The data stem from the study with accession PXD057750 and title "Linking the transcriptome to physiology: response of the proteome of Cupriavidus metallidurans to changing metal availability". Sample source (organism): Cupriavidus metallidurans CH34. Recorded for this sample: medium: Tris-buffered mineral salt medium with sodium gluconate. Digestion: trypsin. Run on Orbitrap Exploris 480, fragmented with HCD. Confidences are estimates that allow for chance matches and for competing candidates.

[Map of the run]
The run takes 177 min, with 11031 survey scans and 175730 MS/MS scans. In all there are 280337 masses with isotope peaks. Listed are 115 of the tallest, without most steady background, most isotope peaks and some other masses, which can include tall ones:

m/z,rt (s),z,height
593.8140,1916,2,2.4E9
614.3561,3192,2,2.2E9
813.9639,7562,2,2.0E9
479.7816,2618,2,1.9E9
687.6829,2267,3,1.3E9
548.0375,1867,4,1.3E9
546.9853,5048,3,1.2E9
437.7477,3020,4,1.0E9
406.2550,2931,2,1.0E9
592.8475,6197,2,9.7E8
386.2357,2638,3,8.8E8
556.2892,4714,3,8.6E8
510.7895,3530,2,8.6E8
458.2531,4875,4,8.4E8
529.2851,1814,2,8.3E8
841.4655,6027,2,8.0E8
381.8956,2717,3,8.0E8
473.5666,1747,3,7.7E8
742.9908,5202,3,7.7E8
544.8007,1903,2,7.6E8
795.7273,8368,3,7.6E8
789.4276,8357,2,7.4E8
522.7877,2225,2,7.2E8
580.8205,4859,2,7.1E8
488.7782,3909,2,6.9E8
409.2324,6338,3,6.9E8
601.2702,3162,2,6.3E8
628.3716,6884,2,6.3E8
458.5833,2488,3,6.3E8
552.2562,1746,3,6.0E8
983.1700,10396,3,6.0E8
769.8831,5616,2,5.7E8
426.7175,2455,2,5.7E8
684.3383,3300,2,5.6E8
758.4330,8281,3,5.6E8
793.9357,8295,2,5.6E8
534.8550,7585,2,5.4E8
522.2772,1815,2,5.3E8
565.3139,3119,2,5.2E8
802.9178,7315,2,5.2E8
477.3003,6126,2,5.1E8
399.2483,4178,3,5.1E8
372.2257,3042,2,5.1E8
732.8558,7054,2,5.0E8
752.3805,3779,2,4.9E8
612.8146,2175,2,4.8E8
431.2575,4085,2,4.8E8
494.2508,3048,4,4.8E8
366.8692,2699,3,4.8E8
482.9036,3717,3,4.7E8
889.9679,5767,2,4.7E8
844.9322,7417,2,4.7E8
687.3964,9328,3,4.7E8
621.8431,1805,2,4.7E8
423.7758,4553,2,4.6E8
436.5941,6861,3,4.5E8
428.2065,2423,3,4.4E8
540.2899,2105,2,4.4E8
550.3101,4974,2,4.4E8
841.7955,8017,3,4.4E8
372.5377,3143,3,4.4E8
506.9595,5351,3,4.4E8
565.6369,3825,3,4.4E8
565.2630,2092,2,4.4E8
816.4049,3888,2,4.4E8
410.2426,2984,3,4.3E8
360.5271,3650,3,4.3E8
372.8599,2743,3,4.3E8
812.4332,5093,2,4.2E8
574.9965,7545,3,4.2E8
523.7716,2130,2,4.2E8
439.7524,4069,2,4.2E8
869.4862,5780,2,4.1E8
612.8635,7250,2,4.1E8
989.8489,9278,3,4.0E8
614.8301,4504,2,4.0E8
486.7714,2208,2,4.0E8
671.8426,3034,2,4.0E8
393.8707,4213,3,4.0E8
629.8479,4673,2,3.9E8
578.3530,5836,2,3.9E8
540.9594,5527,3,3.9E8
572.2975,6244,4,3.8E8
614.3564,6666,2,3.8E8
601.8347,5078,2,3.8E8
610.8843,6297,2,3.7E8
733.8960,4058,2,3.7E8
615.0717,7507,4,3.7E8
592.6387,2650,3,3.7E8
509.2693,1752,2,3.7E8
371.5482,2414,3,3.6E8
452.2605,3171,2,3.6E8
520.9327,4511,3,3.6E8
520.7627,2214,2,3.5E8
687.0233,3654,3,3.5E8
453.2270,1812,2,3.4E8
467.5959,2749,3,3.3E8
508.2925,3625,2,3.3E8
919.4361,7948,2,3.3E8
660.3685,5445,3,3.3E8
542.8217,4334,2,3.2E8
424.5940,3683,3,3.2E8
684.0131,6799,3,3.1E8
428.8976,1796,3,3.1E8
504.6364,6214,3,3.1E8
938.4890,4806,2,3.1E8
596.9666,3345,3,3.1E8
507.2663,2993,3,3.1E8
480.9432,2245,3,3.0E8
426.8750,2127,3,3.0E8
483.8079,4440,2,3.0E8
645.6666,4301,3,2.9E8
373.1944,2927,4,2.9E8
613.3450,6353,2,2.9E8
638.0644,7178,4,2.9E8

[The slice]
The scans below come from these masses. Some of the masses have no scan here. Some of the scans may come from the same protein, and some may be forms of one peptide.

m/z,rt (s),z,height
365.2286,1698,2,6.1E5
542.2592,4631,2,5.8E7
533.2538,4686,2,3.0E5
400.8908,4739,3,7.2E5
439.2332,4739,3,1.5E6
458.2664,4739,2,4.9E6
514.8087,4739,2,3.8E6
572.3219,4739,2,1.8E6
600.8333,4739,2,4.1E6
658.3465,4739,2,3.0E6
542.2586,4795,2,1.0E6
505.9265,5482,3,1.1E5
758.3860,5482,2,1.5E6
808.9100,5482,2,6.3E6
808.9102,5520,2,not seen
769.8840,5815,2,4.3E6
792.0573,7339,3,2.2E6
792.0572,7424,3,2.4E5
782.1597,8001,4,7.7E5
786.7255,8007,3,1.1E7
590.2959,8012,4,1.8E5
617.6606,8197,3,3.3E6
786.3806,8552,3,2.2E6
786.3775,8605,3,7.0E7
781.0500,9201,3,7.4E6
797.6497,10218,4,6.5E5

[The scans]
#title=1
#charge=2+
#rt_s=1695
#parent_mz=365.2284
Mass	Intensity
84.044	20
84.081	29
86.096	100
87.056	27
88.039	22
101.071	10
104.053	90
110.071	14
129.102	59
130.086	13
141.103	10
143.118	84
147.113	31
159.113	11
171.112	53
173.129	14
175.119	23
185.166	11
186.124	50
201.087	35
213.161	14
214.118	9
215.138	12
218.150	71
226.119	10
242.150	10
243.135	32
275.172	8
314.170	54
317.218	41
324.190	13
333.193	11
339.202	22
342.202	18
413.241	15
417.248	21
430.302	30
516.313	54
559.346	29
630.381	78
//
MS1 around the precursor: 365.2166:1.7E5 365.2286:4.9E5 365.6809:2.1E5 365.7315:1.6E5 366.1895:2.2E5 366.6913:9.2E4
Candidate peptides:
* VAELVAK: near certain
Protein: Elongation factor Ts (tsf, Q1LNF7)
Peak labels:
y1 +K 147.113
y2 +A 218.150
y3 +V 317.218
y4 +L 430.302
y5 +E 559.346
y6 +A 630.381
b2 +VA 171.112
b4 +EL 413.241
y1-H2O 129.102
y1-NH3 130.086
a2 143.118
LV-CO internal 185.166
AE internal 201.087
LV internal 213.161
EL-CO internal 215.138
EL internal 243.135
AEL internal 314.170
ELV-H2O internal 324.190
ELV internal 342.202
immonium E-H2O 84.044
immonium K-NH3 84.081
immonium L/I 86.096

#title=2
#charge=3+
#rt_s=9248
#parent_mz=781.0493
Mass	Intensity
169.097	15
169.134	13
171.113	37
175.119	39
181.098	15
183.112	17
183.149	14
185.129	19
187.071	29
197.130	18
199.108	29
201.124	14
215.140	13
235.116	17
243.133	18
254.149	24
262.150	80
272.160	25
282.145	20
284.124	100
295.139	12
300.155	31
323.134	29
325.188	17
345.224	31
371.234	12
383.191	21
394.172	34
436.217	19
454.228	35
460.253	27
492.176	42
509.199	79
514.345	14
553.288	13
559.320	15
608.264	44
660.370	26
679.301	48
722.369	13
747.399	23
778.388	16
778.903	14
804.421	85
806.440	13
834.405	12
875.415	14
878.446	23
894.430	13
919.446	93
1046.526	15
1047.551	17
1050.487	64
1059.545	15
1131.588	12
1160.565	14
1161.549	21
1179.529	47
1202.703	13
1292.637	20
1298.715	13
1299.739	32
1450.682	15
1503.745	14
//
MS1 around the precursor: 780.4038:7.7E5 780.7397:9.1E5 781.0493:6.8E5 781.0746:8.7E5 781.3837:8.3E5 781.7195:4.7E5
Candidate peptides:
* [Gln->pyro-Glu]-QNPADVAVLSALEMDGSTVDAVR: near certain
Protein: Elongation factor Ts (tsf, Q1LNF7)
Peak labels:
y1 +R 175.119
y3 +AV 345.224
y4 +D 460.253
y5 +V 559.320
y6 +T 660.370
y7 +S 747.399
y8 +G 804.421
y9 +D 919.446
y10 +M 1050.487
y11 +E 1179.529
y14 +SAL 1450.682
b3 +[Gln->pyro-Glu]-QNP 323.134
b4 +A 394.172
b5 +D 509.199
b6 +V 608.264
b7 +A 679.301
b5-NH3 492.176
a3 295.139
PA internal 169.097
VA internal 171.113
LS-H2O internal 183.112
AL internal 185.129
AD internal 187.071
LS internal 201.124
LE-CO internal 215.140
LE internal 243.133
LSA-H2O internal 254.149
LSA internal 272.160
PAD internal 284.124
PADV internal 383.191
PADVA internal 454.228

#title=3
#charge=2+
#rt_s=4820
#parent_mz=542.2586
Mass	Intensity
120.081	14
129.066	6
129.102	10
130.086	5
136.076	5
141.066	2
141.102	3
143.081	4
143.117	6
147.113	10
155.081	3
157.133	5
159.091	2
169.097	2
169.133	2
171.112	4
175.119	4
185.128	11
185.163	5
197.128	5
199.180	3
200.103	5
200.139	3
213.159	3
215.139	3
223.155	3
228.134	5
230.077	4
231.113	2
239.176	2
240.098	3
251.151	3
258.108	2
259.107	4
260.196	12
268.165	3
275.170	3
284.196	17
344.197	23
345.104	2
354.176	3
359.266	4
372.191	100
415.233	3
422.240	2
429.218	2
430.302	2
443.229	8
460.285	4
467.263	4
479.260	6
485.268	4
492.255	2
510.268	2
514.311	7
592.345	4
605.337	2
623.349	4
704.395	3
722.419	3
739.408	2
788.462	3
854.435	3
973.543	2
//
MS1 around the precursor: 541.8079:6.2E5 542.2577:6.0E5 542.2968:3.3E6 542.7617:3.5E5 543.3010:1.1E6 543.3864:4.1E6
Candidate peptides:
* NDDFLGFGAK: very likely
Protein: Elongation factor Ts (tsf, Q1LNF7)
Peak labels:
y1 +K 147.113
y3 +GA 275.170
y4 +F 422.240
y5 +G 479.260
y6 +L 592.345
y7 +F 739.408
y8 +D 854.435
b2 +ND 230.077
b3 +D 345.104
y1-H2O 129.102
y1-NH3 130.086
y2-H2O 200.139
immonium F 120.081

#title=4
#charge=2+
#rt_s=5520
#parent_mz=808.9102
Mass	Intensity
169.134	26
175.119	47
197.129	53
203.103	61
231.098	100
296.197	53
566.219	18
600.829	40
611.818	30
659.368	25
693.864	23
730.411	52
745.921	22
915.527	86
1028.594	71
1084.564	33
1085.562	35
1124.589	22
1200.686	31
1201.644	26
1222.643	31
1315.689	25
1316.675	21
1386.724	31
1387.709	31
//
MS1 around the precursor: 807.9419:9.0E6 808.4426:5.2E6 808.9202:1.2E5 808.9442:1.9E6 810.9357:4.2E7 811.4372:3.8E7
Candidate peptides:
* TEADGDLGKAEELLR: near certain
Protein: Elongation factor Ts (tsf, Q1LNF7)
Peak labels:
y1 +R 175.119
y5 659.368
y6 +A 730.411
y8 +GK 915.527
y11(2+) +GDL 600.829
y12 +D 1315.689
y13 +A 1386.724
y13(2+) 693.864
b2 +TE 231.098
a2 203.103

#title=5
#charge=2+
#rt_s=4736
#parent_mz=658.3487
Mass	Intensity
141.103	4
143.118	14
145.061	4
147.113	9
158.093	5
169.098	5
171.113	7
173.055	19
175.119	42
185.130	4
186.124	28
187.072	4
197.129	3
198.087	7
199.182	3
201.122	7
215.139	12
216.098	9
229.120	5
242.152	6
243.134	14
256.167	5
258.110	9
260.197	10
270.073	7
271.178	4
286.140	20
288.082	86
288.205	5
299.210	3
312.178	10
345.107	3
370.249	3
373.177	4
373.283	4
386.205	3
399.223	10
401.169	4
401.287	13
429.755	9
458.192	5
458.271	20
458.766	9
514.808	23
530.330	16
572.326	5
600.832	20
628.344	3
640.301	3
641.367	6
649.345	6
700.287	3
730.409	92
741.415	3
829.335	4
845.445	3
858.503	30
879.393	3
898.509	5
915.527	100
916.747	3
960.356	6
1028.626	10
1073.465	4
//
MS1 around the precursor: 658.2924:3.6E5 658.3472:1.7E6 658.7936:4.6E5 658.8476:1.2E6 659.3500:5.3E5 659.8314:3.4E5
Compared with scan 4, the neutral mass is about 301.12 Da lighter. Recurring here: that scan's y1, y6, y8 and y11(2+).
Candidate peptides:
* DGDLGKAEELLR: near certain
Protein: Elongation factor Ts (tsf, Q1LNF7)
Peak labels:
y1 +R 175.119
y2 +L 288.205
y3 +L 401.287
y4 +E 530.330
y6 +AE 730.409
y7 +K 858.503
y7(2+) 429.755
y8 +G 915.527
y8(2+) 458.271
y9(2+) +L 514.808
y10(2+) +D 572.326
y11(2+) +G 600.832
b2 +DG 173.055
b3 +D 288.082
b4 +L 401.169
b5 +G 458.192
y1-NH3 158.093
y2-NH3 271.178
y5-H2O 641.367
b3-H2O 270.073
a2 145.061
prec-H2O(2+) 649.345
LG-CO internal 143.118
LG internal 171.113
GK internal 186.124
DL-CO internal 201.122
EL-CO internal 215.139
DL internal 229.120
EL internal 243.134
GDL internal 286.140
LGK internal 299.210
GKAE internal 386.205

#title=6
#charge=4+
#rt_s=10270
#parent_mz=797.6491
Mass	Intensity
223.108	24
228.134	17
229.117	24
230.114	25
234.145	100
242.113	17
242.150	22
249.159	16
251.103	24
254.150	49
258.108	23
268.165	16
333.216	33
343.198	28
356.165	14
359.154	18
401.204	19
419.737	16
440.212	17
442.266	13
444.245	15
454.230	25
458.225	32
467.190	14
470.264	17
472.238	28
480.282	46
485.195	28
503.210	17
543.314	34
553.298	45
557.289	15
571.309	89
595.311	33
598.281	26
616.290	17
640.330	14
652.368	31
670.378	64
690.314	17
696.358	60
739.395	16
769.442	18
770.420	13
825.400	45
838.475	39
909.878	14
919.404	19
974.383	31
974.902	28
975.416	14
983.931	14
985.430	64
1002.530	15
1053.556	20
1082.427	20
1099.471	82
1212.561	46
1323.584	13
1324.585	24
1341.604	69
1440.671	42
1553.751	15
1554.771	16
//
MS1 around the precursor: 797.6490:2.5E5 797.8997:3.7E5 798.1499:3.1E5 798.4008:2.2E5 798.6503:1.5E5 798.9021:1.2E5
Candidate peptides:
* VTAEGIVVSYIDGTTGALVELNC[Carbamidomethyl]ETDFVSK: near certain
Protein: Elongation factor Ts (tsf, Q1LNF7)
Peak labels:
y2 +SK 234.145
y3 +V 333.216
y4 +F 480.282
y5 +D 595.311
y6 +T 696.358
y7 +E 825.400
y8 +C[Carbamidomethyl] 985.430
y9 +N 1099.471
y10 +L 1212.561
y11 +E 1341.604
y12 +V 1440.671
y13 +L 1553.751
b4 401.204
b5 +G 458.225
b6 +I 571.309
b7 +V 670.378
b8 +V 769.442
y11-H2O 1323.584
y11-NH3 1324.585
b3-H2O 254.150
b5-H2O 440.212
b6-H2O 553.298
b7-H2O 652.368
b9-H2O 838.475
a6 543.314
SY-CO internal 223.108
LN internal 228.134
ID internal 229.117
TGA internal 230.114
GAL internal 242.150
SY internal 251.103
AEG internal 258.108
TGAL internal 343.198
TAEG internal 359.154

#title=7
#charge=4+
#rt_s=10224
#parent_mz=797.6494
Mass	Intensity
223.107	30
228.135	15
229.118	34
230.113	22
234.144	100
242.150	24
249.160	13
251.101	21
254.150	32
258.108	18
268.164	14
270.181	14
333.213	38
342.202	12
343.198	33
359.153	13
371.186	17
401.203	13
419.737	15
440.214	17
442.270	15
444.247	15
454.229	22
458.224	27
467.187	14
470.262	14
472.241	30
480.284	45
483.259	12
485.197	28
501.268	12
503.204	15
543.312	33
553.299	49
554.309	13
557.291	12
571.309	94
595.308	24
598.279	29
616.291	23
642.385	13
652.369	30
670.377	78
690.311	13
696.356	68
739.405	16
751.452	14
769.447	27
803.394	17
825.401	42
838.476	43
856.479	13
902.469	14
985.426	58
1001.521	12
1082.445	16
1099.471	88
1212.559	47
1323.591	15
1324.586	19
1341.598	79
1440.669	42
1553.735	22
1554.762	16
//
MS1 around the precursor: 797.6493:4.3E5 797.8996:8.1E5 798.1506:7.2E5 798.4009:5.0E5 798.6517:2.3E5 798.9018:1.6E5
Same precursor as scan 6. Shared peaks include that scan's y5, y6, y7, y8, y9, y10, y11 and y12.
Candidate peptides:
* VTAEGIVVSYIDGTTGALVELNC[Carbamidomethyl]ETDFVSK: near certain
Protein: Elongation factor Ts (tsf, Q1LNF7)
Peak labels:
y2 +SK 234.144
y3 +V 333.213
y4 +F 480.284
y5 +D 595.308
y6 +T 696.356
y7 +E 825.401
y8 +C[Carbamidomethyl] 985.426
y9 +N 1099.471
y10 +L 1212.559
y11 +E 1341.598
y12 +V 1440.669
b4 401.203
b5 +G 458.224
b6 +I 571.309
b7 +V 670.377
b8 +V 769.447
b9 +S 856.479
y9-NH3 1082.445
y11-H2O 1323.591
b3-H2O 254.150
b5-H2O 440.214
b6-H2O 553.299
b7-H2O 652.369
b10-H2O 1001.521
a6 543.312
a7 642.385
SY-CO internal 223.107
LN internal 228.135
ID internal 229.118
TGA internal 230.113
GAL internal 242.150
SY internal 251.101
AEG internal 258.108
GIV internal 270.181
LVE internal 342.202
TGAL internal 343.198
y11-H2O+i 1324.586

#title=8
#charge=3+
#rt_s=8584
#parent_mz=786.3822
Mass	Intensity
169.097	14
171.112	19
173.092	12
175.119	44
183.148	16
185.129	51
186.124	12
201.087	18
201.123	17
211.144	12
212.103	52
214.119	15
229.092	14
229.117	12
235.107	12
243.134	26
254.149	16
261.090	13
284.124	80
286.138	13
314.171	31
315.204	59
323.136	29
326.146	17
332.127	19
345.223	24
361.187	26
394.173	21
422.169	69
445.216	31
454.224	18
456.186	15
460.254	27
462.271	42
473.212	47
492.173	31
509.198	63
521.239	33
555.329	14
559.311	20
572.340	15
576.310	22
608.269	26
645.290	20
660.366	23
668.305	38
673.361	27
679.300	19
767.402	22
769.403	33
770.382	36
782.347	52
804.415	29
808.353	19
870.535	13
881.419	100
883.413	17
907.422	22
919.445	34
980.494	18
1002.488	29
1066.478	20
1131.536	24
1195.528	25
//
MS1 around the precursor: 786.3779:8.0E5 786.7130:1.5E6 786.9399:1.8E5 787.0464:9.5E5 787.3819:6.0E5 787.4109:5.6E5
Against scan 2, this peptide measures about 16.00 Da heavier. The peaks in common include that scan's b7, y1, y3, y4, y5, y6, y8 and y9. Moved by the same mass: that scan's y10 to 1066.478, y11 to 1195.528.
Candidate peptides:
* [Gln->pyro-Glu]-QNPADVAVLSALEM[Oxidation]DGSTVDAVR: near certain
Protein: Elongation factor Ts (tsf, Q1LNF7)
Peak labels:
y1 +R 175.119
y3 +AV 345.223
y4 +D 460.254
y5 +V 559.311
y6 +T 660.366
y8 +GS 804.415
y9 +D 919.445
y10 +M[Oxidation] 1066.478
y11 +E 1195.528
b3 +[Gln->pyro-Glu]-QNP 323.136
b4 +A 394.173
b5 +D 509.198
b6 +V 608.269
b7 +A 679.300
y10-CH4SO 1002.488
b5-NH3 492.173
PAD internal 284.124
ADV internal 286.138
ALE internal 314.171

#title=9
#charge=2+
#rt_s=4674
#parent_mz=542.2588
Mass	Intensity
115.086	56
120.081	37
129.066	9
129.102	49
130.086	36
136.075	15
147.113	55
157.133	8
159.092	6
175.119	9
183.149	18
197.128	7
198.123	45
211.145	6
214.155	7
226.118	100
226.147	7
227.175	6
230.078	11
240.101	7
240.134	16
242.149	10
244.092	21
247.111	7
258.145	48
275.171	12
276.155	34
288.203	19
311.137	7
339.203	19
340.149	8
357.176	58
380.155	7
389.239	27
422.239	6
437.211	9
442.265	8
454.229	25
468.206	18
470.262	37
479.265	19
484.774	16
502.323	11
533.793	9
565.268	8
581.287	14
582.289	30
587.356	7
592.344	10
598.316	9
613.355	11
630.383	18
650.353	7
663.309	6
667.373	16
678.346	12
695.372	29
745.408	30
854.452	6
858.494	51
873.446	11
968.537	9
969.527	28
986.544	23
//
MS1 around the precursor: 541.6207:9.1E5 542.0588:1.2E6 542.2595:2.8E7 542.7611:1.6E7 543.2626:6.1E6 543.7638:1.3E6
The same precursor as scan 3, but 2 min earlier. Recurring here: that scan's b2, y1, y3, y4, y5 and y6.
Candidate peptides:
* NDDFLGFGAK: near certain
Protein: Elongation factor Ts (tsf, Q1LNF7)
Peak labels:
y1 +K 147.113
y3 +GA 275.171
y4 +F 422.239
y5 +G 479.265
y5(2+) 240.134
y6 +L 592.344
b2 +ND 230.078
y1-H2O 129.102
y1-NH3 130.086
y3-NH3 258.145
immonium F 120.081

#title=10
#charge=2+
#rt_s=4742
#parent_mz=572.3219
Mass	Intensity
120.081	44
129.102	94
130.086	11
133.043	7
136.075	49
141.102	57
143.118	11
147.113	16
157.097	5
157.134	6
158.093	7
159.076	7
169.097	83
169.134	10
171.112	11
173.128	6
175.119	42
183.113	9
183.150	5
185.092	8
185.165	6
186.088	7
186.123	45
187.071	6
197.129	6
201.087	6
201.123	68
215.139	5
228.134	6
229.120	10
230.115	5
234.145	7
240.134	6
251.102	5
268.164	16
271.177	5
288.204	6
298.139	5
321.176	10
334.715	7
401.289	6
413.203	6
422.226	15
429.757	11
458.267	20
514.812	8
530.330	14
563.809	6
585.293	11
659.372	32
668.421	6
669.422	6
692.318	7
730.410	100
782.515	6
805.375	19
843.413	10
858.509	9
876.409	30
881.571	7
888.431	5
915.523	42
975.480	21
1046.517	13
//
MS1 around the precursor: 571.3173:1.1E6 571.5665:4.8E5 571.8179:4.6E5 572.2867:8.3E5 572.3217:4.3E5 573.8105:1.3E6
Relative to scan 5, the neutral mass is about 172.05 Da lighter. The two peak together, so the shorter may have broken off the longer in the ion source. The peaks in common include that scan's y3, y4, y6, y7, y7(2+), y8, y8(2+) and y9(2+). Shifted by that mass: that scan's b4 to 229.120 (b2 here).
Candidate peptides:
* DLGKAEELLR: near certain
Protein: Elongation factor Ts (tsf, Q1LNF7)
Peak labels:
y1 +R 175.119
y2 +L 288.204
y3 +L 401.289
y4 +E 530.330
y5 +E 659.372
y6 +A 730.410
y7 +K 858.509
y7(2+) 429.757
y8 +G 915.523
y8(2+) 458.267
y9(2+) +L 514.812
b2 +DL 229.120
y1-NH3 158.093
y2-NH3 271.177
a2 201.123
prec-NH3(2+) 563.809

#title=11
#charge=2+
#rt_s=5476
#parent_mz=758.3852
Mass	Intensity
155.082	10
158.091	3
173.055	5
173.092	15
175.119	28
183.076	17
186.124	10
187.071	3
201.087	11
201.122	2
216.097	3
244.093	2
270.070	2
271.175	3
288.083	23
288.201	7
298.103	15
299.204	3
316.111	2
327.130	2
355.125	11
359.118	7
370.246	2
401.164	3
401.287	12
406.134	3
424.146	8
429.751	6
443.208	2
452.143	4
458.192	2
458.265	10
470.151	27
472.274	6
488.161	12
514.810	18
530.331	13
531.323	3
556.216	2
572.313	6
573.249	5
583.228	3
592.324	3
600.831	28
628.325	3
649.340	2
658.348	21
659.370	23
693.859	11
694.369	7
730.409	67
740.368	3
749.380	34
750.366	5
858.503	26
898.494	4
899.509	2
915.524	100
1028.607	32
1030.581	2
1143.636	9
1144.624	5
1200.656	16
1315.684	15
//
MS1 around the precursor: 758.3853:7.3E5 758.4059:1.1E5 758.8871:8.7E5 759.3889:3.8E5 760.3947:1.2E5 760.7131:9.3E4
Against scan 4, this peptide measures about 101.05 Da lighter. The peaks in common include that scan's y1, y5, y6, y8, y11(2+), y12 and y13(2+).
Candidate peptides:
* EADGDLGKAEELLR: near certain
Protein: Elongation factor Ts (tsf, Q1LNF7)
Peak labels:
y1 +R 175.119
y2 +L 288.201
y3 +L 401.287
y4 +E 530.331
y5 +E 659.370
y6 +A 730.409
y7 +K 858.503
y7(2+) 429.751
y8 +G 915.524
y8(2+) 458.265
y9 +L 1028.607
y9(2+) 514.810
y10 +D 1143.636
y11 +G 1200.656
y11(2+) 600.831
y12 +D 1315.684
y12(2+) 658.348
y13(2+) +A 693.859
b2 +EA 201.087
b3 +D 316.111
b5 +GD 488.161
y1-NH3 158.091
y2-NH3 271.175
y8-NH3 898.494
y11-NH3(2+) 592.324
y12-H2O(2+) 649.340
b2-H2O 183.076
b3-H2O 298.103
b4-H2O 355.125
b5-H2O 470.151
b6-H2O 583.228
a2 173.092
prec-H2O(2+) 749.380
DG internal 173.055
GK internal 186.124
AD internal 187.071
ADG internal 244.093
DGD internal 288.083
LGK internal 299.204
ADGD internal 359.118
LGKA internal 370.246
DGDL internal 401.164

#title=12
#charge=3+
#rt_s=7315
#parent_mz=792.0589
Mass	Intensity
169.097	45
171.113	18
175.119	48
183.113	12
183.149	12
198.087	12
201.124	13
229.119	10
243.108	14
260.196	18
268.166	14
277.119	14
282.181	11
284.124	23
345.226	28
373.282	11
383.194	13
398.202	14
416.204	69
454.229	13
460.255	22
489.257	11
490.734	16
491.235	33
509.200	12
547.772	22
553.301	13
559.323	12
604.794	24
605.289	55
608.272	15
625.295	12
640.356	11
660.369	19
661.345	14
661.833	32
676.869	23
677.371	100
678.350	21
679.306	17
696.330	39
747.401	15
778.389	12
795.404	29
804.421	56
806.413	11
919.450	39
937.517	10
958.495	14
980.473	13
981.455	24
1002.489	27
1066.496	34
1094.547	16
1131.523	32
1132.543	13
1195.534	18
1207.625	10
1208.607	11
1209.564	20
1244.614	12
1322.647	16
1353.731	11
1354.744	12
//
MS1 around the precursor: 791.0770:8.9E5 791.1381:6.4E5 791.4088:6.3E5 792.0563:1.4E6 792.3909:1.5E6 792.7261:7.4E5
Against scan 8, the neutral mass is about 17.03 Da heavier. Shared peaks include scan 8's y3, y4, y5, y6, y8, y9, y10 and y11. Shifted by that mass: that scan's b6 to 625.295, b7 to 696.330.
Candidate peptides:
* QNPADVAVLSALEM[Oxidation]DGSTVDAVR: near certain
Protein: Elongation factor Ts (tsf, Q1LNF7)
Peak labels:
y1 +R 175.119
y3 +AV 345.226
y4 +D 460.255
y5 +V 559.323
y6 +T 660.369
y7 +S 747.401
y8 +G 804.421
y9 +D 919.450
y10 +M[Oxidation] 1066.496
y11 +E 1195.534
b2 +QN 243.108
b6 625.295
b7 +A 696.330
b8 +V 795.404
y10-CH4SO 1002.489
y11-CH4SO 1131.523
y12-CH4SO 1244.614
b5-NH3 509.200
b6-NH3 608.272
b7-NH3 679.306
PAD internal 284.124
PADV internal 383.194
PADVA internal 454.229
PADVAV internal 553.301

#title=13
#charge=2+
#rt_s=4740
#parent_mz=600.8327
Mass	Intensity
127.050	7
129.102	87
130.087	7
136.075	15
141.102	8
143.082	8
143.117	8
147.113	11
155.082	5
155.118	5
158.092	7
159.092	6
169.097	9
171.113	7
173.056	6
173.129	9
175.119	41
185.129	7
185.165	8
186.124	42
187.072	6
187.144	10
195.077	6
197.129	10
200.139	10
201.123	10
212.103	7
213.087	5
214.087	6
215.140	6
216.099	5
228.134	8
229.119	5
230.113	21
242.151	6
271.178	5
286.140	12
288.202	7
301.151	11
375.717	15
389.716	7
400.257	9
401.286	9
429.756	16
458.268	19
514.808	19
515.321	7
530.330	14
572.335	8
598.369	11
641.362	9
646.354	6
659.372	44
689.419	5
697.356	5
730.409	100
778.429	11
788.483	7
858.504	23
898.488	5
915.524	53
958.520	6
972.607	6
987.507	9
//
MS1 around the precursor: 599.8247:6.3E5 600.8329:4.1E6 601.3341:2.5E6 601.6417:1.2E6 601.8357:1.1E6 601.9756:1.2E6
Against scan 10, the neutral mass is about 57.02 Da heavier. The two peak together, so the shorter may have broken off the longer in the ion source. The peaks in common include scan 10's y4, y5, y6, y7, y7(2+), y8, y8(2+) and y9(2+). Moved by the same mass: that scan's b2 to 286.140 (b3 here).
Candidate peptides:
* GDLGKAEELLR: near certain
Protein: Elongation factor Ts (tsf, Q1LNF7)
Peak labels:
y1 +R 175.119
y2 +L 288.202
y3 +L 401.286
y4 +E 530.330
y5 +E 659.372
y6 +A 730.409
y7 +K 858.504
y7(2+) 429.756
y8 +G 915.524
y8(2+) 458.268
y9(2+) +L 514.808
b2 +GD 173.056
b3 +L 286.140
y1-NH3 158.092
y2-NH3 271.178
y5-H2O 641.362
LG-CO internal 143.117
LG internal 171.113
GK internal 186.124
KA internal 200.139
DL-CO internal 201.123
DL internal 229.119

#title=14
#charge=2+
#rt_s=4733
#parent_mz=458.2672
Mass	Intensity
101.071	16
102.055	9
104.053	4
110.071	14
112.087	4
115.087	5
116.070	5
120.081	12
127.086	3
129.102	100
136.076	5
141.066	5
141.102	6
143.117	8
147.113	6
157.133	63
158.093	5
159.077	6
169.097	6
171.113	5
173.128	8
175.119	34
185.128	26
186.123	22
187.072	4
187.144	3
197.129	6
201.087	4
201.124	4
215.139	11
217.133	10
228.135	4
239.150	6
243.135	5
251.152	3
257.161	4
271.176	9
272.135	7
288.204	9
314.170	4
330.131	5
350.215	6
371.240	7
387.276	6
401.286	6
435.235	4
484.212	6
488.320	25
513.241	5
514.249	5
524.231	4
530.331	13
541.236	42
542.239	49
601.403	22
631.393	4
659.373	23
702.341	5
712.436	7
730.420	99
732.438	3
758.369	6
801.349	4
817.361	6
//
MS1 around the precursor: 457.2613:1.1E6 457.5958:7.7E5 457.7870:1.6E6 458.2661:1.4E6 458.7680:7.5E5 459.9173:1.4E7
Relative to scan 10, the neutral mass is about 228.11 Da lighter. The two peak together, so the shorter may have broken off the longer in the ion source. The peaks in common include that scan's y1, y2, y3, y4 and y5.
Candidate peptides:
* GKAEELLR: near certain
Protein: Elongation factor Ts (tsf, Q1LNF7)
Peak labels:
y1 +R 175.119
y2 +L 288.204
y3 +L 401.286
y4 +E 530.331
y5 +E 659.373
b2 +GK 186.123
b3 +A 257.161
y1-NH3 158.093
y2-NH3 271.176
b2-NH3 169.097
b3-H2O 239.150
AEE internal 330.131
immonium E 102.055
immonium R-NH3 112.087

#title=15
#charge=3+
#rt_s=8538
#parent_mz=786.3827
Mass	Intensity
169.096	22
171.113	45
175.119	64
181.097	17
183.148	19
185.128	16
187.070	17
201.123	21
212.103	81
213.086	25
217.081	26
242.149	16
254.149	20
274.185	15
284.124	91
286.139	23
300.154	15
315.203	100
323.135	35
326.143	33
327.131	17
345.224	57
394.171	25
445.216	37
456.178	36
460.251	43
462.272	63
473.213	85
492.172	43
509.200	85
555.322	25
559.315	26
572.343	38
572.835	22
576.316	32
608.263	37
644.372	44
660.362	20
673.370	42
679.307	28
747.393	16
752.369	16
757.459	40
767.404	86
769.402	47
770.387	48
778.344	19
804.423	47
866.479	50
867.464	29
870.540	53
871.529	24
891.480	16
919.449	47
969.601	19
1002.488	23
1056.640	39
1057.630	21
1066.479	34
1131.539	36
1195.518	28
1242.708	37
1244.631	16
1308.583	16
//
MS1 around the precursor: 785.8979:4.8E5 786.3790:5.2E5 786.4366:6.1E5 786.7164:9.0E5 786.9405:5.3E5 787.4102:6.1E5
Same precursor as scan 8. Recurring here: that scan's y3, y4, y5, y6, y8, y9, y10 and y11.
Candidate peptides:
* [Gln->pyro-Glu]-QNPADVAVLSALEM[Oxidation]DGSTVDAVR: near certain
Protein: Elongation factor Ts (tsf, Q1LNF7)
Peak labels:
y1 +R 175.119
y2 +V 274.185
y3 +A 345.224
y4 +D 460.251
y5 +V 559.315
y6 +T 660.362
y7 +S 747.393
y8 +G 804.423
y9 +D 919.449
y10 +M[Oxidation] 1066.479
y11 +E 1195.518
b3 +[Gln->pyro-Glu]-QNP 323.135
b4 +A 394.171
b5 +D 509.200
b6 +V 608.263
b7 +A 679.307
y10-CH4SO 1002.488
b5-NH3 492.172
PAD internal 284.124
ADV internal 286.139

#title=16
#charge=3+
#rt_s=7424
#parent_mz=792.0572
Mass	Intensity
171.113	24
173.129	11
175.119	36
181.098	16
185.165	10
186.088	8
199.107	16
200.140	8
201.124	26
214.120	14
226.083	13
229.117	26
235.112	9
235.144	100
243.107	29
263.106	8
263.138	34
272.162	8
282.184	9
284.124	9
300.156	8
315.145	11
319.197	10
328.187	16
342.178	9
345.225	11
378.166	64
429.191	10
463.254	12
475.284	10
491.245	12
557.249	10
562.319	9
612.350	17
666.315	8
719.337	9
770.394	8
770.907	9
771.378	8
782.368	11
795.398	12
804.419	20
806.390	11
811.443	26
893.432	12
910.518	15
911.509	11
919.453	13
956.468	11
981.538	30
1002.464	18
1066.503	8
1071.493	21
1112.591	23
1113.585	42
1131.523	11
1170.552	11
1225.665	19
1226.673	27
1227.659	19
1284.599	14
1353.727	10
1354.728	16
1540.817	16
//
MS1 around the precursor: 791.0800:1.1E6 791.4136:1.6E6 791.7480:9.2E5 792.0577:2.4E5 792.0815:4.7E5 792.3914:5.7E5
The same precursor as scan 12, but 2 min later. The peaks in common include that scan's b2, b8, y1, y3, y8, y9 and y10.
Candidate peptides:
* QNPADVAVLSALEM[Oxidation]DGSTVDAVR: very likely
Protein: Elongation factor Ts (tsf, Q1LNF7)
Peak labels:
y1 +R 175.119
y3 +AV 345.225
y8 804.419
y9 +D 919.453
y10 +M[Oxidation] 1066.503
b2 +QN 243.107
b8 795.398
y11-CH4SO 1131.523
b2-NH3 226.083
Probably co-isolated: YVDLVNQWQIMAVAQHGVTAK (3+), giving b2 263.138, y3 319.197, b3 378.166, y5 475.284, y6 612.350, y8 811.443, y9 910.518, y11 1112.591, y12 1225.665, y13 1353.727

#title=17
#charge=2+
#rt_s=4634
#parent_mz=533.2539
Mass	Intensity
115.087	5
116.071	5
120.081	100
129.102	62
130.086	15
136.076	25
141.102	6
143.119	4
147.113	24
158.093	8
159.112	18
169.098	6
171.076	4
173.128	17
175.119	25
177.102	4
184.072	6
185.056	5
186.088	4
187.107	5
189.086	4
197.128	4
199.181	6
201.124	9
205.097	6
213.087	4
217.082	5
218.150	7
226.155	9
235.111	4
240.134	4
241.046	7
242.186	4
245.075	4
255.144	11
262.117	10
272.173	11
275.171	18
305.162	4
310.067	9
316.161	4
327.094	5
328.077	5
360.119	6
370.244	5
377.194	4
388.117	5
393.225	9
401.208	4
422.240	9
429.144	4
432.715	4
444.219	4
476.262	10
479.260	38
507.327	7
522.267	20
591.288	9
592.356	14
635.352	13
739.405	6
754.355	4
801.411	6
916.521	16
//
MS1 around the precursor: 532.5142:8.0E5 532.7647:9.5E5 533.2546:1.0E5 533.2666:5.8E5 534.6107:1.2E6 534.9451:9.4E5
Candidate peptides:
* ND[Dehydrated]DFLGFGAK: toss-up
* NDD[Dehydrated]FLGFGAK: toss-up
The peaks do not settle the modification site.
Protein: Elongation factor Ts (tsf, Q1LNF7)
Peak labels (best match):
y1 +K 147.113
y2 +A 218.150
y3 +G 275.171
y4 +F 422.240
y5 +G 479.260
y5(2+) 240.134
b3 +ND[Dehydrated]D 327.094
y1-H2O 129.102
y1-NH3 130.086
y2-NH3 201.124
b3-NH3 310.067
a2 184.072
GFG internal 262.117
D[Dehydrated]DF internal 360.119
immonium F 120.081

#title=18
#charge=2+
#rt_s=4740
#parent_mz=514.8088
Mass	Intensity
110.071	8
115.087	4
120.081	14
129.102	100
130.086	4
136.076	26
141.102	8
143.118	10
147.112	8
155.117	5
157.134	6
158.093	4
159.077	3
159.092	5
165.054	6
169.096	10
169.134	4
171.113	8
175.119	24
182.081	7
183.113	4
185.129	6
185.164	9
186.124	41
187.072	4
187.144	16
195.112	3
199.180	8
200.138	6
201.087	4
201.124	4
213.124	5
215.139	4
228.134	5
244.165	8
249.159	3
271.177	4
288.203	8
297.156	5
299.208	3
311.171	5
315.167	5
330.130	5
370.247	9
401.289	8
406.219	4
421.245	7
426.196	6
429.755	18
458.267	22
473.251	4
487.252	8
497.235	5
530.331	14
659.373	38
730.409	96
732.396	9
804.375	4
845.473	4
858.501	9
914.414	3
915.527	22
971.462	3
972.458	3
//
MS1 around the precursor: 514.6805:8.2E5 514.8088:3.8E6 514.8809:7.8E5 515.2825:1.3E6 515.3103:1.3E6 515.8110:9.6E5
Against scan 14, the neutral mass is about 113.08 Da heavier. The two peak together, so the shorter may have broken off the longer in the ion source. Recurring here: scan 14's y1, y2, y3, y4 and y5. Shifted by that mass: that scan's b2 to 299.208 (b3 here), b3 to 370.247 (b4 here).
Candidate peptides:
* LGKAEELLR: near certain
Protein: Elongation factor Ts (tsf, Q1LNF7)
Peak labels:
y1 +R 175.119
y2 +L 288.203
y3 +L 401.289
y4 +E 530.331
y5 +E 659.373
y6 +A 730.409
y7 +K 858.501
y7(2+) 429.755
y8 +G 915.527
y8(2+) 458.267
b2 +LG 171.113
b3 +K 299.208
b4 +A 370.247
y1-NH3 158.093
y2-NH3 271.177
y7-NH3(2+) 421.245
a2 143.118
GK internal 186.124
KA internal 200.138
AE internal 201.087
AEE internal 330.130

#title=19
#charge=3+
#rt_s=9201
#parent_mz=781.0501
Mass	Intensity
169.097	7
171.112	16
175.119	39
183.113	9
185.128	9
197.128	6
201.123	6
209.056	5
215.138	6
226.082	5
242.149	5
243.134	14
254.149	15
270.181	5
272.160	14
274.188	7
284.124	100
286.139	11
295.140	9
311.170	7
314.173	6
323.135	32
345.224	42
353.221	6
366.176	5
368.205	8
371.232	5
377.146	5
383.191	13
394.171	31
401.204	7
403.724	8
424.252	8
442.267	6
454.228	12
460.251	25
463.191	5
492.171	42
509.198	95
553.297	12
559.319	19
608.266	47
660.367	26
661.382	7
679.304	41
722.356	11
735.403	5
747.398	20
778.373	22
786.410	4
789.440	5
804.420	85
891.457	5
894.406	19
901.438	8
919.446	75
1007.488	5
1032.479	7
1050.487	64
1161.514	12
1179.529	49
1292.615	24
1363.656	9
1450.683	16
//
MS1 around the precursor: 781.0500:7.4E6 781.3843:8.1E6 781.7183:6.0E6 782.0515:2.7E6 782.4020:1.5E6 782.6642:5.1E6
The same precursor as scan 2. The peaks in common include that scan's y5, y6, y7, y8, y9, y10, y11 and y14.
Candidate peptides:
* [Gln->pyro-Glu]-QNPADVAVLSALEMDGSTVDAVR: near certain
Protein: Elongation factor Ts (tsf, Q1LNF7)
Peak labels:
y1 +R 175.119
y2 +V 274.188
y3 +A 345.224
y4 +D 460.251
y5 +V 559.319
y6 +T 660.367
y7 +S 747.398
y8 +G 804.420
y9 +D 919.446
y10 +M 1050.487
y11 +E 1179.529
y12 +L 1292.615
y13 +A 1363.656
y14 +S 1450.683
b2 +[Gln->pyro-Glu]-QN 226.082
b3 +P 323.135
b4 +A 394.171
b5 +D 509.198
b6 +V 608.266
b7 +A 679.304
b8 +V 778.373
b9 +L 891.457
y8-H2O 786.410
y9-H2O 901.438
y10-H2O 1032.479
y11-H2O 1161.514
b2-NH3 209.056
b4-NH3 377.146
b5-NH3 492.171
a3 295.140
a4 366.176
PA internal 169.097
VA internal 171.112
LS-H2O internal 183.113
AL internal 185.128
LS internal 201.123
LE-CO internal 215.138
LE internal 243.134
LSA-H2O internal 254.149
VAV internal 270.181
LSA internal 272.160
PAD internal 284.124
ADV internal 286.139
ALE internal 314.173
PADV internal 383.191
SALE internal 401.204
PADVA internal 454.228
PADVAV internal 553.297

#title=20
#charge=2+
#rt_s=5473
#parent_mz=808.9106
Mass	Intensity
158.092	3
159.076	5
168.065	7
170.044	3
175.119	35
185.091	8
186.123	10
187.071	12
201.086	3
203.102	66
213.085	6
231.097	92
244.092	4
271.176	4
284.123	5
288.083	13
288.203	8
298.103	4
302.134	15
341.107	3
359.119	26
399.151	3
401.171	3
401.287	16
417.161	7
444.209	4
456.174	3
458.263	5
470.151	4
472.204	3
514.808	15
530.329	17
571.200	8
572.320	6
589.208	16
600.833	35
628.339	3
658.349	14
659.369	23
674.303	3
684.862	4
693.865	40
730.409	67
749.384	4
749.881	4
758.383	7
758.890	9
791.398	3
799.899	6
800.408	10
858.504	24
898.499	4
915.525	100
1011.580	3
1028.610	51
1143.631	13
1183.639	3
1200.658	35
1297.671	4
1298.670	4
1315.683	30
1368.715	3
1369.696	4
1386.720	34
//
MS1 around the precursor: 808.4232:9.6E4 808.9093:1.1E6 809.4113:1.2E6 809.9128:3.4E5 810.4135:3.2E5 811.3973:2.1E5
The same precursor as scan 4. Shared peaks include scan 4's y1, y5, y6, y8, y11(2+), y12, y13 and y13(2+).
Candidate peptides:
* TEADGDLGKAEELLR: near certain
Protein: Elongation factor Ts (tsf, Q1LNF7)
Peak labels:
y1 +R 175.119
y2 +L 288.203
y3 +L 401.287
y4 +E 530.329
y5 +E 659.369
y6 +A 730.409
y7 +K 858.504
y8 +G 915.525
y8(2+) 458.263
y9 +L 1028.610
y9(2+) 514.808
y10 +D 1143.631
y10(2+) 572.320
y11 +G 1200.658
y11(2+) 600.833
y12 +D 1315.683
y12(2+) 658.349
y13 +A 1386.720
y13(2+) 693.865
y14(2+) +E 758.383
b2 +TE 231.097
b3 +A 302.134
b4 +D 417.161
b6 +GD 589.208
b9(2+) +LGK 444.209
y1-NH3 158.092
y2-NH3 271.176
y8-NH3 898.499
y9-NH3 1011.580
y11-NH3 1183.639
y12-H2O 1297.671
y13-H2O 1368.715
y13-NH3 1369.696
y13-H2O(2+) 684.862
y14-H2O(2+) 749.384
b2-H2O 213.085
b3-H2O 284.123
b4-H2O 399.151
b5-H2O 456.174
b6-H2O 571.200
a2 203.102
prec-H2O(2+) 799.899
AD-CO internal 159.076
GK internal 186.123
AD internal 187.071
EA internal 201.086
ADG internal 244.092
DGD internal 288.083
ADGD internal 359.119
y14-H2O(2+)+i 749.881
y14(2+)+i 758.890
prec-H2O(2+)+i 800.408
y12-H2O+i 1298.670

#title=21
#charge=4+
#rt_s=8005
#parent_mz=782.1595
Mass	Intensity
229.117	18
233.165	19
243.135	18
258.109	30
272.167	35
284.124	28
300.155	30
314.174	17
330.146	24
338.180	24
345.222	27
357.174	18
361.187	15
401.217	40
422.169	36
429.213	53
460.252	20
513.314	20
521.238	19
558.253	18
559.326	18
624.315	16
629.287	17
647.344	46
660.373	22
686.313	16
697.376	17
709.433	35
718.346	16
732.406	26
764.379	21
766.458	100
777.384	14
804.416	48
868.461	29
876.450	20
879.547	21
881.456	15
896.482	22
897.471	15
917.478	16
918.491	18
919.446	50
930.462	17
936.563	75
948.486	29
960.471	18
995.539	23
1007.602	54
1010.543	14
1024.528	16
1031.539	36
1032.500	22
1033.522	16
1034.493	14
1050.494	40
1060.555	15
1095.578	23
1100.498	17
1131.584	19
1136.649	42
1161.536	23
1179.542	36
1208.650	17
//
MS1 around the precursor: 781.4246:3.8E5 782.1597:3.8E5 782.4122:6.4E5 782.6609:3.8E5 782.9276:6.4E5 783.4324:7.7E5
Candidate peptides:
* VAELVAK[Carbamidomethyl]QNPADVAVLSALEMDGSTVDAVR: long shot
Protein: Elongation factor Ts (tsf, Q1LNF7), if the peptide is right
Peak labels:
y3 +AVR 345.222
y4 +D 460.252
y5 +V 559.326
y6 +T 660.373
y8 +GS 804.416
y9 +D 919.446
y10 +M 1050.494
y11 +E 1179.542
b3 +VAE 300.155
b9 1010.543
b12(2+) +PAD 647.344
b14(2+) +VA 732.406
y11-H2O 1161.536
b21-NH3(2+) 1095.578
PAD internal 284.124
ADVA internal 357.174

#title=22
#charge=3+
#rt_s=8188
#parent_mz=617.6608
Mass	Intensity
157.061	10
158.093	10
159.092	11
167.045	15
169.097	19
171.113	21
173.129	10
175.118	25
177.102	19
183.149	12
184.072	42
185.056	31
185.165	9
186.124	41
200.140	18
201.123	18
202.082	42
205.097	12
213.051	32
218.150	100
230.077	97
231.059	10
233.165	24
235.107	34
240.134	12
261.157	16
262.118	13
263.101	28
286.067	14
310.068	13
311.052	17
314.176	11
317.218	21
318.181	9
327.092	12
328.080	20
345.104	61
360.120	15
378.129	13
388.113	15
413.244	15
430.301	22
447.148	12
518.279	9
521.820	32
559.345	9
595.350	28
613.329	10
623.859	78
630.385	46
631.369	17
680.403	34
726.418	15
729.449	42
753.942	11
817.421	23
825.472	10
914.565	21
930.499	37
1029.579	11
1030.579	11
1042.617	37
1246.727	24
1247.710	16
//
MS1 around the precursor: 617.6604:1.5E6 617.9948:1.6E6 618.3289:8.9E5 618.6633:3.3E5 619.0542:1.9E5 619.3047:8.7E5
Compared with scan 9, this peptide measures about 767.46 Da heavier. Shared peaks include that scan's b2. Shifted by that mass, divided by the ion's charge: scan 9's y1 to 914.565 (y8 here), y3 to 1042.617 (y10 here), y5(2+) to 623.859 (y12(2+) here).
Candidate peptides:
* NDDFLGFGAK[Carbamidomethyl]VAELVAK: very likely
Protein: Elongation factor Ts (tsf, Q1LNF7)
Peak labels:
y2 +AK 218.150
y3 +V 317.218
y4 +L 430.301
y5 +E 559.345
y6 +A 630.385
y7 +V 729.449
y8 +K[Carbamidomethyl] 914.565
y10 +GA 1042.617
y10(2+) 521.820
y11(2+) +F 595.350
y12(2+) +G 623.859
y13(2+) +L 680.403
y14(2+) +F 753.942
b2 +ND 230.077
b3 +D 345.104
b15(2+) 817.421
y2-H2O 200.140
y2-NH3 201.123
b2-NH3 213.051
b3-H2O 327.092
b3-NH3 328.080
a2 202.082
LG internal 171.113
GF-CO internal 177.102
GF internal 205.097
DD internal 231.059
FL-CO internal 233.165
DF-CO internal 235.107
FL internal 261.157
GFG internal 262.118
DF internal 263.101
FLG internal 318.181
DDF internal 378.129

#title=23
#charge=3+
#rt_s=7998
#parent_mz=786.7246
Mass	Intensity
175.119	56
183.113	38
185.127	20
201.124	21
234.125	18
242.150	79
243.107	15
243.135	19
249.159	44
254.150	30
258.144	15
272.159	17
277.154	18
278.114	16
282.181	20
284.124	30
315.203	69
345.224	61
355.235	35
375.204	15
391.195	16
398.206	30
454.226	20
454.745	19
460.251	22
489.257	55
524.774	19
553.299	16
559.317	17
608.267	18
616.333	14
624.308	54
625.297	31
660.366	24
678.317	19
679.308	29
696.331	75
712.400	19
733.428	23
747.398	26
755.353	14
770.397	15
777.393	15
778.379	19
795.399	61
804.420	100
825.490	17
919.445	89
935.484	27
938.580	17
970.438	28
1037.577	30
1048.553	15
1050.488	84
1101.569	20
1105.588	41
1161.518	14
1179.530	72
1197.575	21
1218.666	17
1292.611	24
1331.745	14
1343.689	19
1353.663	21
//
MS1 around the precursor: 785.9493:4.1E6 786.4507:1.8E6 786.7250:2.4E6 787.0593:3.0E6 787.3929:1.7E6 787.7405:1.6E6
Against scan 16, this peptide measures about 16.00 Da lighter. Shared peaks include that scan's b2, b8, y1, y3, y8 and y9. Shifted by that mass: scan 16's y10 to 1050.488.
Candidate peptides:
* QNPADVAVLSALEMDGSTVDAVR: near certain
Protein: Elongation factor Ts (tsf, Q1LNF7)
Peak labels:
y1 +R 175.119
y3 +AV 345.224
y4 +D 460.251
y5 +V 559.317
y6 +T 660.366
y7 +S 747.398
y8 +G 804.420
y9 +D 919.445
y10 +M 1050.488
y11 +E 1179.530
y12 +L 1292.611
b2 +QN 243.107
b6 625.297
b7 +A 696.331
b8 +V 795.399
y11-H2O 1161.518
b6-NH3 608.267
b7-H2O 678.317
b7-NH3 679.308
b8-H2O 777.393
b8-NH3 778.379
LS-H2O internal 183.113
AL internal 185.127
LS internal 201.124
LE internal 243.135
LSA-H2O internal 254.150
LSA internal 272.159
PAD internal 284.124
PADVA internal 454.226
PADVAV internal 553.299
Probably co-isolated: LYNFLGLSVGVNLSQMPHDQK (3+), giving b2 277.154, b3 391.195, y5 624.308, y6 755.353, y8 970.438, y12 1353.663

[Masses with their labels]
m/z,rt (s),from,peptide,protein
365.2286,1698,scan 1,VAELVAK,tsf
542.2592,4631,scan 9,NDDFLGFGAK,tsf
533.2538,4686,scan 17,ND[Dehydrated]DFLGFGAK (site uncertain),tsf
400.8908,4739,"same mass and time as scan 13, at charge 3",GDLGKAEELLR,tsf
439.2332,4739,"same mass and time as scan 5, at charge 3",DGDLGKAEELLR,tsf
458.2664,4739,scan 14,GKAEELLR,tsf
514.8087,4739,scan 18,LGKAEELLR,tsf
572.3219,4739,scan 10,DLGKAEELLR,tsf
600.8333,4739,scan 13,GDLGKAEELLR,tsf
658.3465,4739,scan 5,DGDLGKAEELLR,tsf
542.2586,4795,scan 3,NDDFLGFGAK,tsf
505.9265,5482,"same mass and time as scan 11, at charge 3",EADGDLGKAEELLR,tsf
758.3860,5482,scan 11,EADGDLGKAEELLR,tsf
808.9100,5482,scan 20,TEADGDLGKAEELLR,tsf
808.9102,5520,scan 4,TEADGDLGKAEELLR,tsf
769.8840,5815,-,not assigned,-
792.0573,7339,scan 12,QNPADVAVLSALEM[Oxidation]DGSTVDAVR,tsf
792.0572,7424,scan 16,QNPADVAVLSALEM[Oxidation]DGSTVDAVR,tsf
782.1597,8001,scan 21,VAELVAK[Carbamidomethyl]QNPADVAVLSALEMDGSTVDAVR (only a guess),"tsf, if the peptide is right"
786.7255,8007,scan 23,QNPADVAVLSALEMDGSTVDAVR,tsf
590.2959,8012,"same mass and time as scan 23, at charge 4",QNPADVAVLSALEMDGSTVDAVR,tsf
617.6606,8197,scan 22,NDDFLGFGAK[Carbamidomethyl]VAELVAK,tsf
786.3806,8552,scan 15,[Gln->pyro-Glu]-QNPADVAVLSALEM[Oxidation]DGSTVDAVR,tsf
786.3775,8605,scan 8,[Gln->pyro-Glu]-QNPADVAVLSALEM[Oxidation]DGSTVDAVR,tsf
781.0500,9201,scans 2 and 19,[Gln->pyro-Glu]-QNPADVAVLSALEMDGSTVDAVR,tsf
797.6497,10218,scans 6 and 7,VTAEGIVVSYIDGTTGALVELNC[Carbamidomethyl]ETDFVSK,tsf

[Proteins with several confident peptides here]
- Scans 1, 2, 3, 4, 5, 6, 7, 8, 9, 10, 11, 12, 13, 14, 15, 16, 17, 18, 19, 20, 22 and 23: 12 peptides of Elongation factor Ts (tsf, Q1LNF7). These scans cover residues 28-42 and 56-125 of its 292 residues. Scan 21 may belong here too.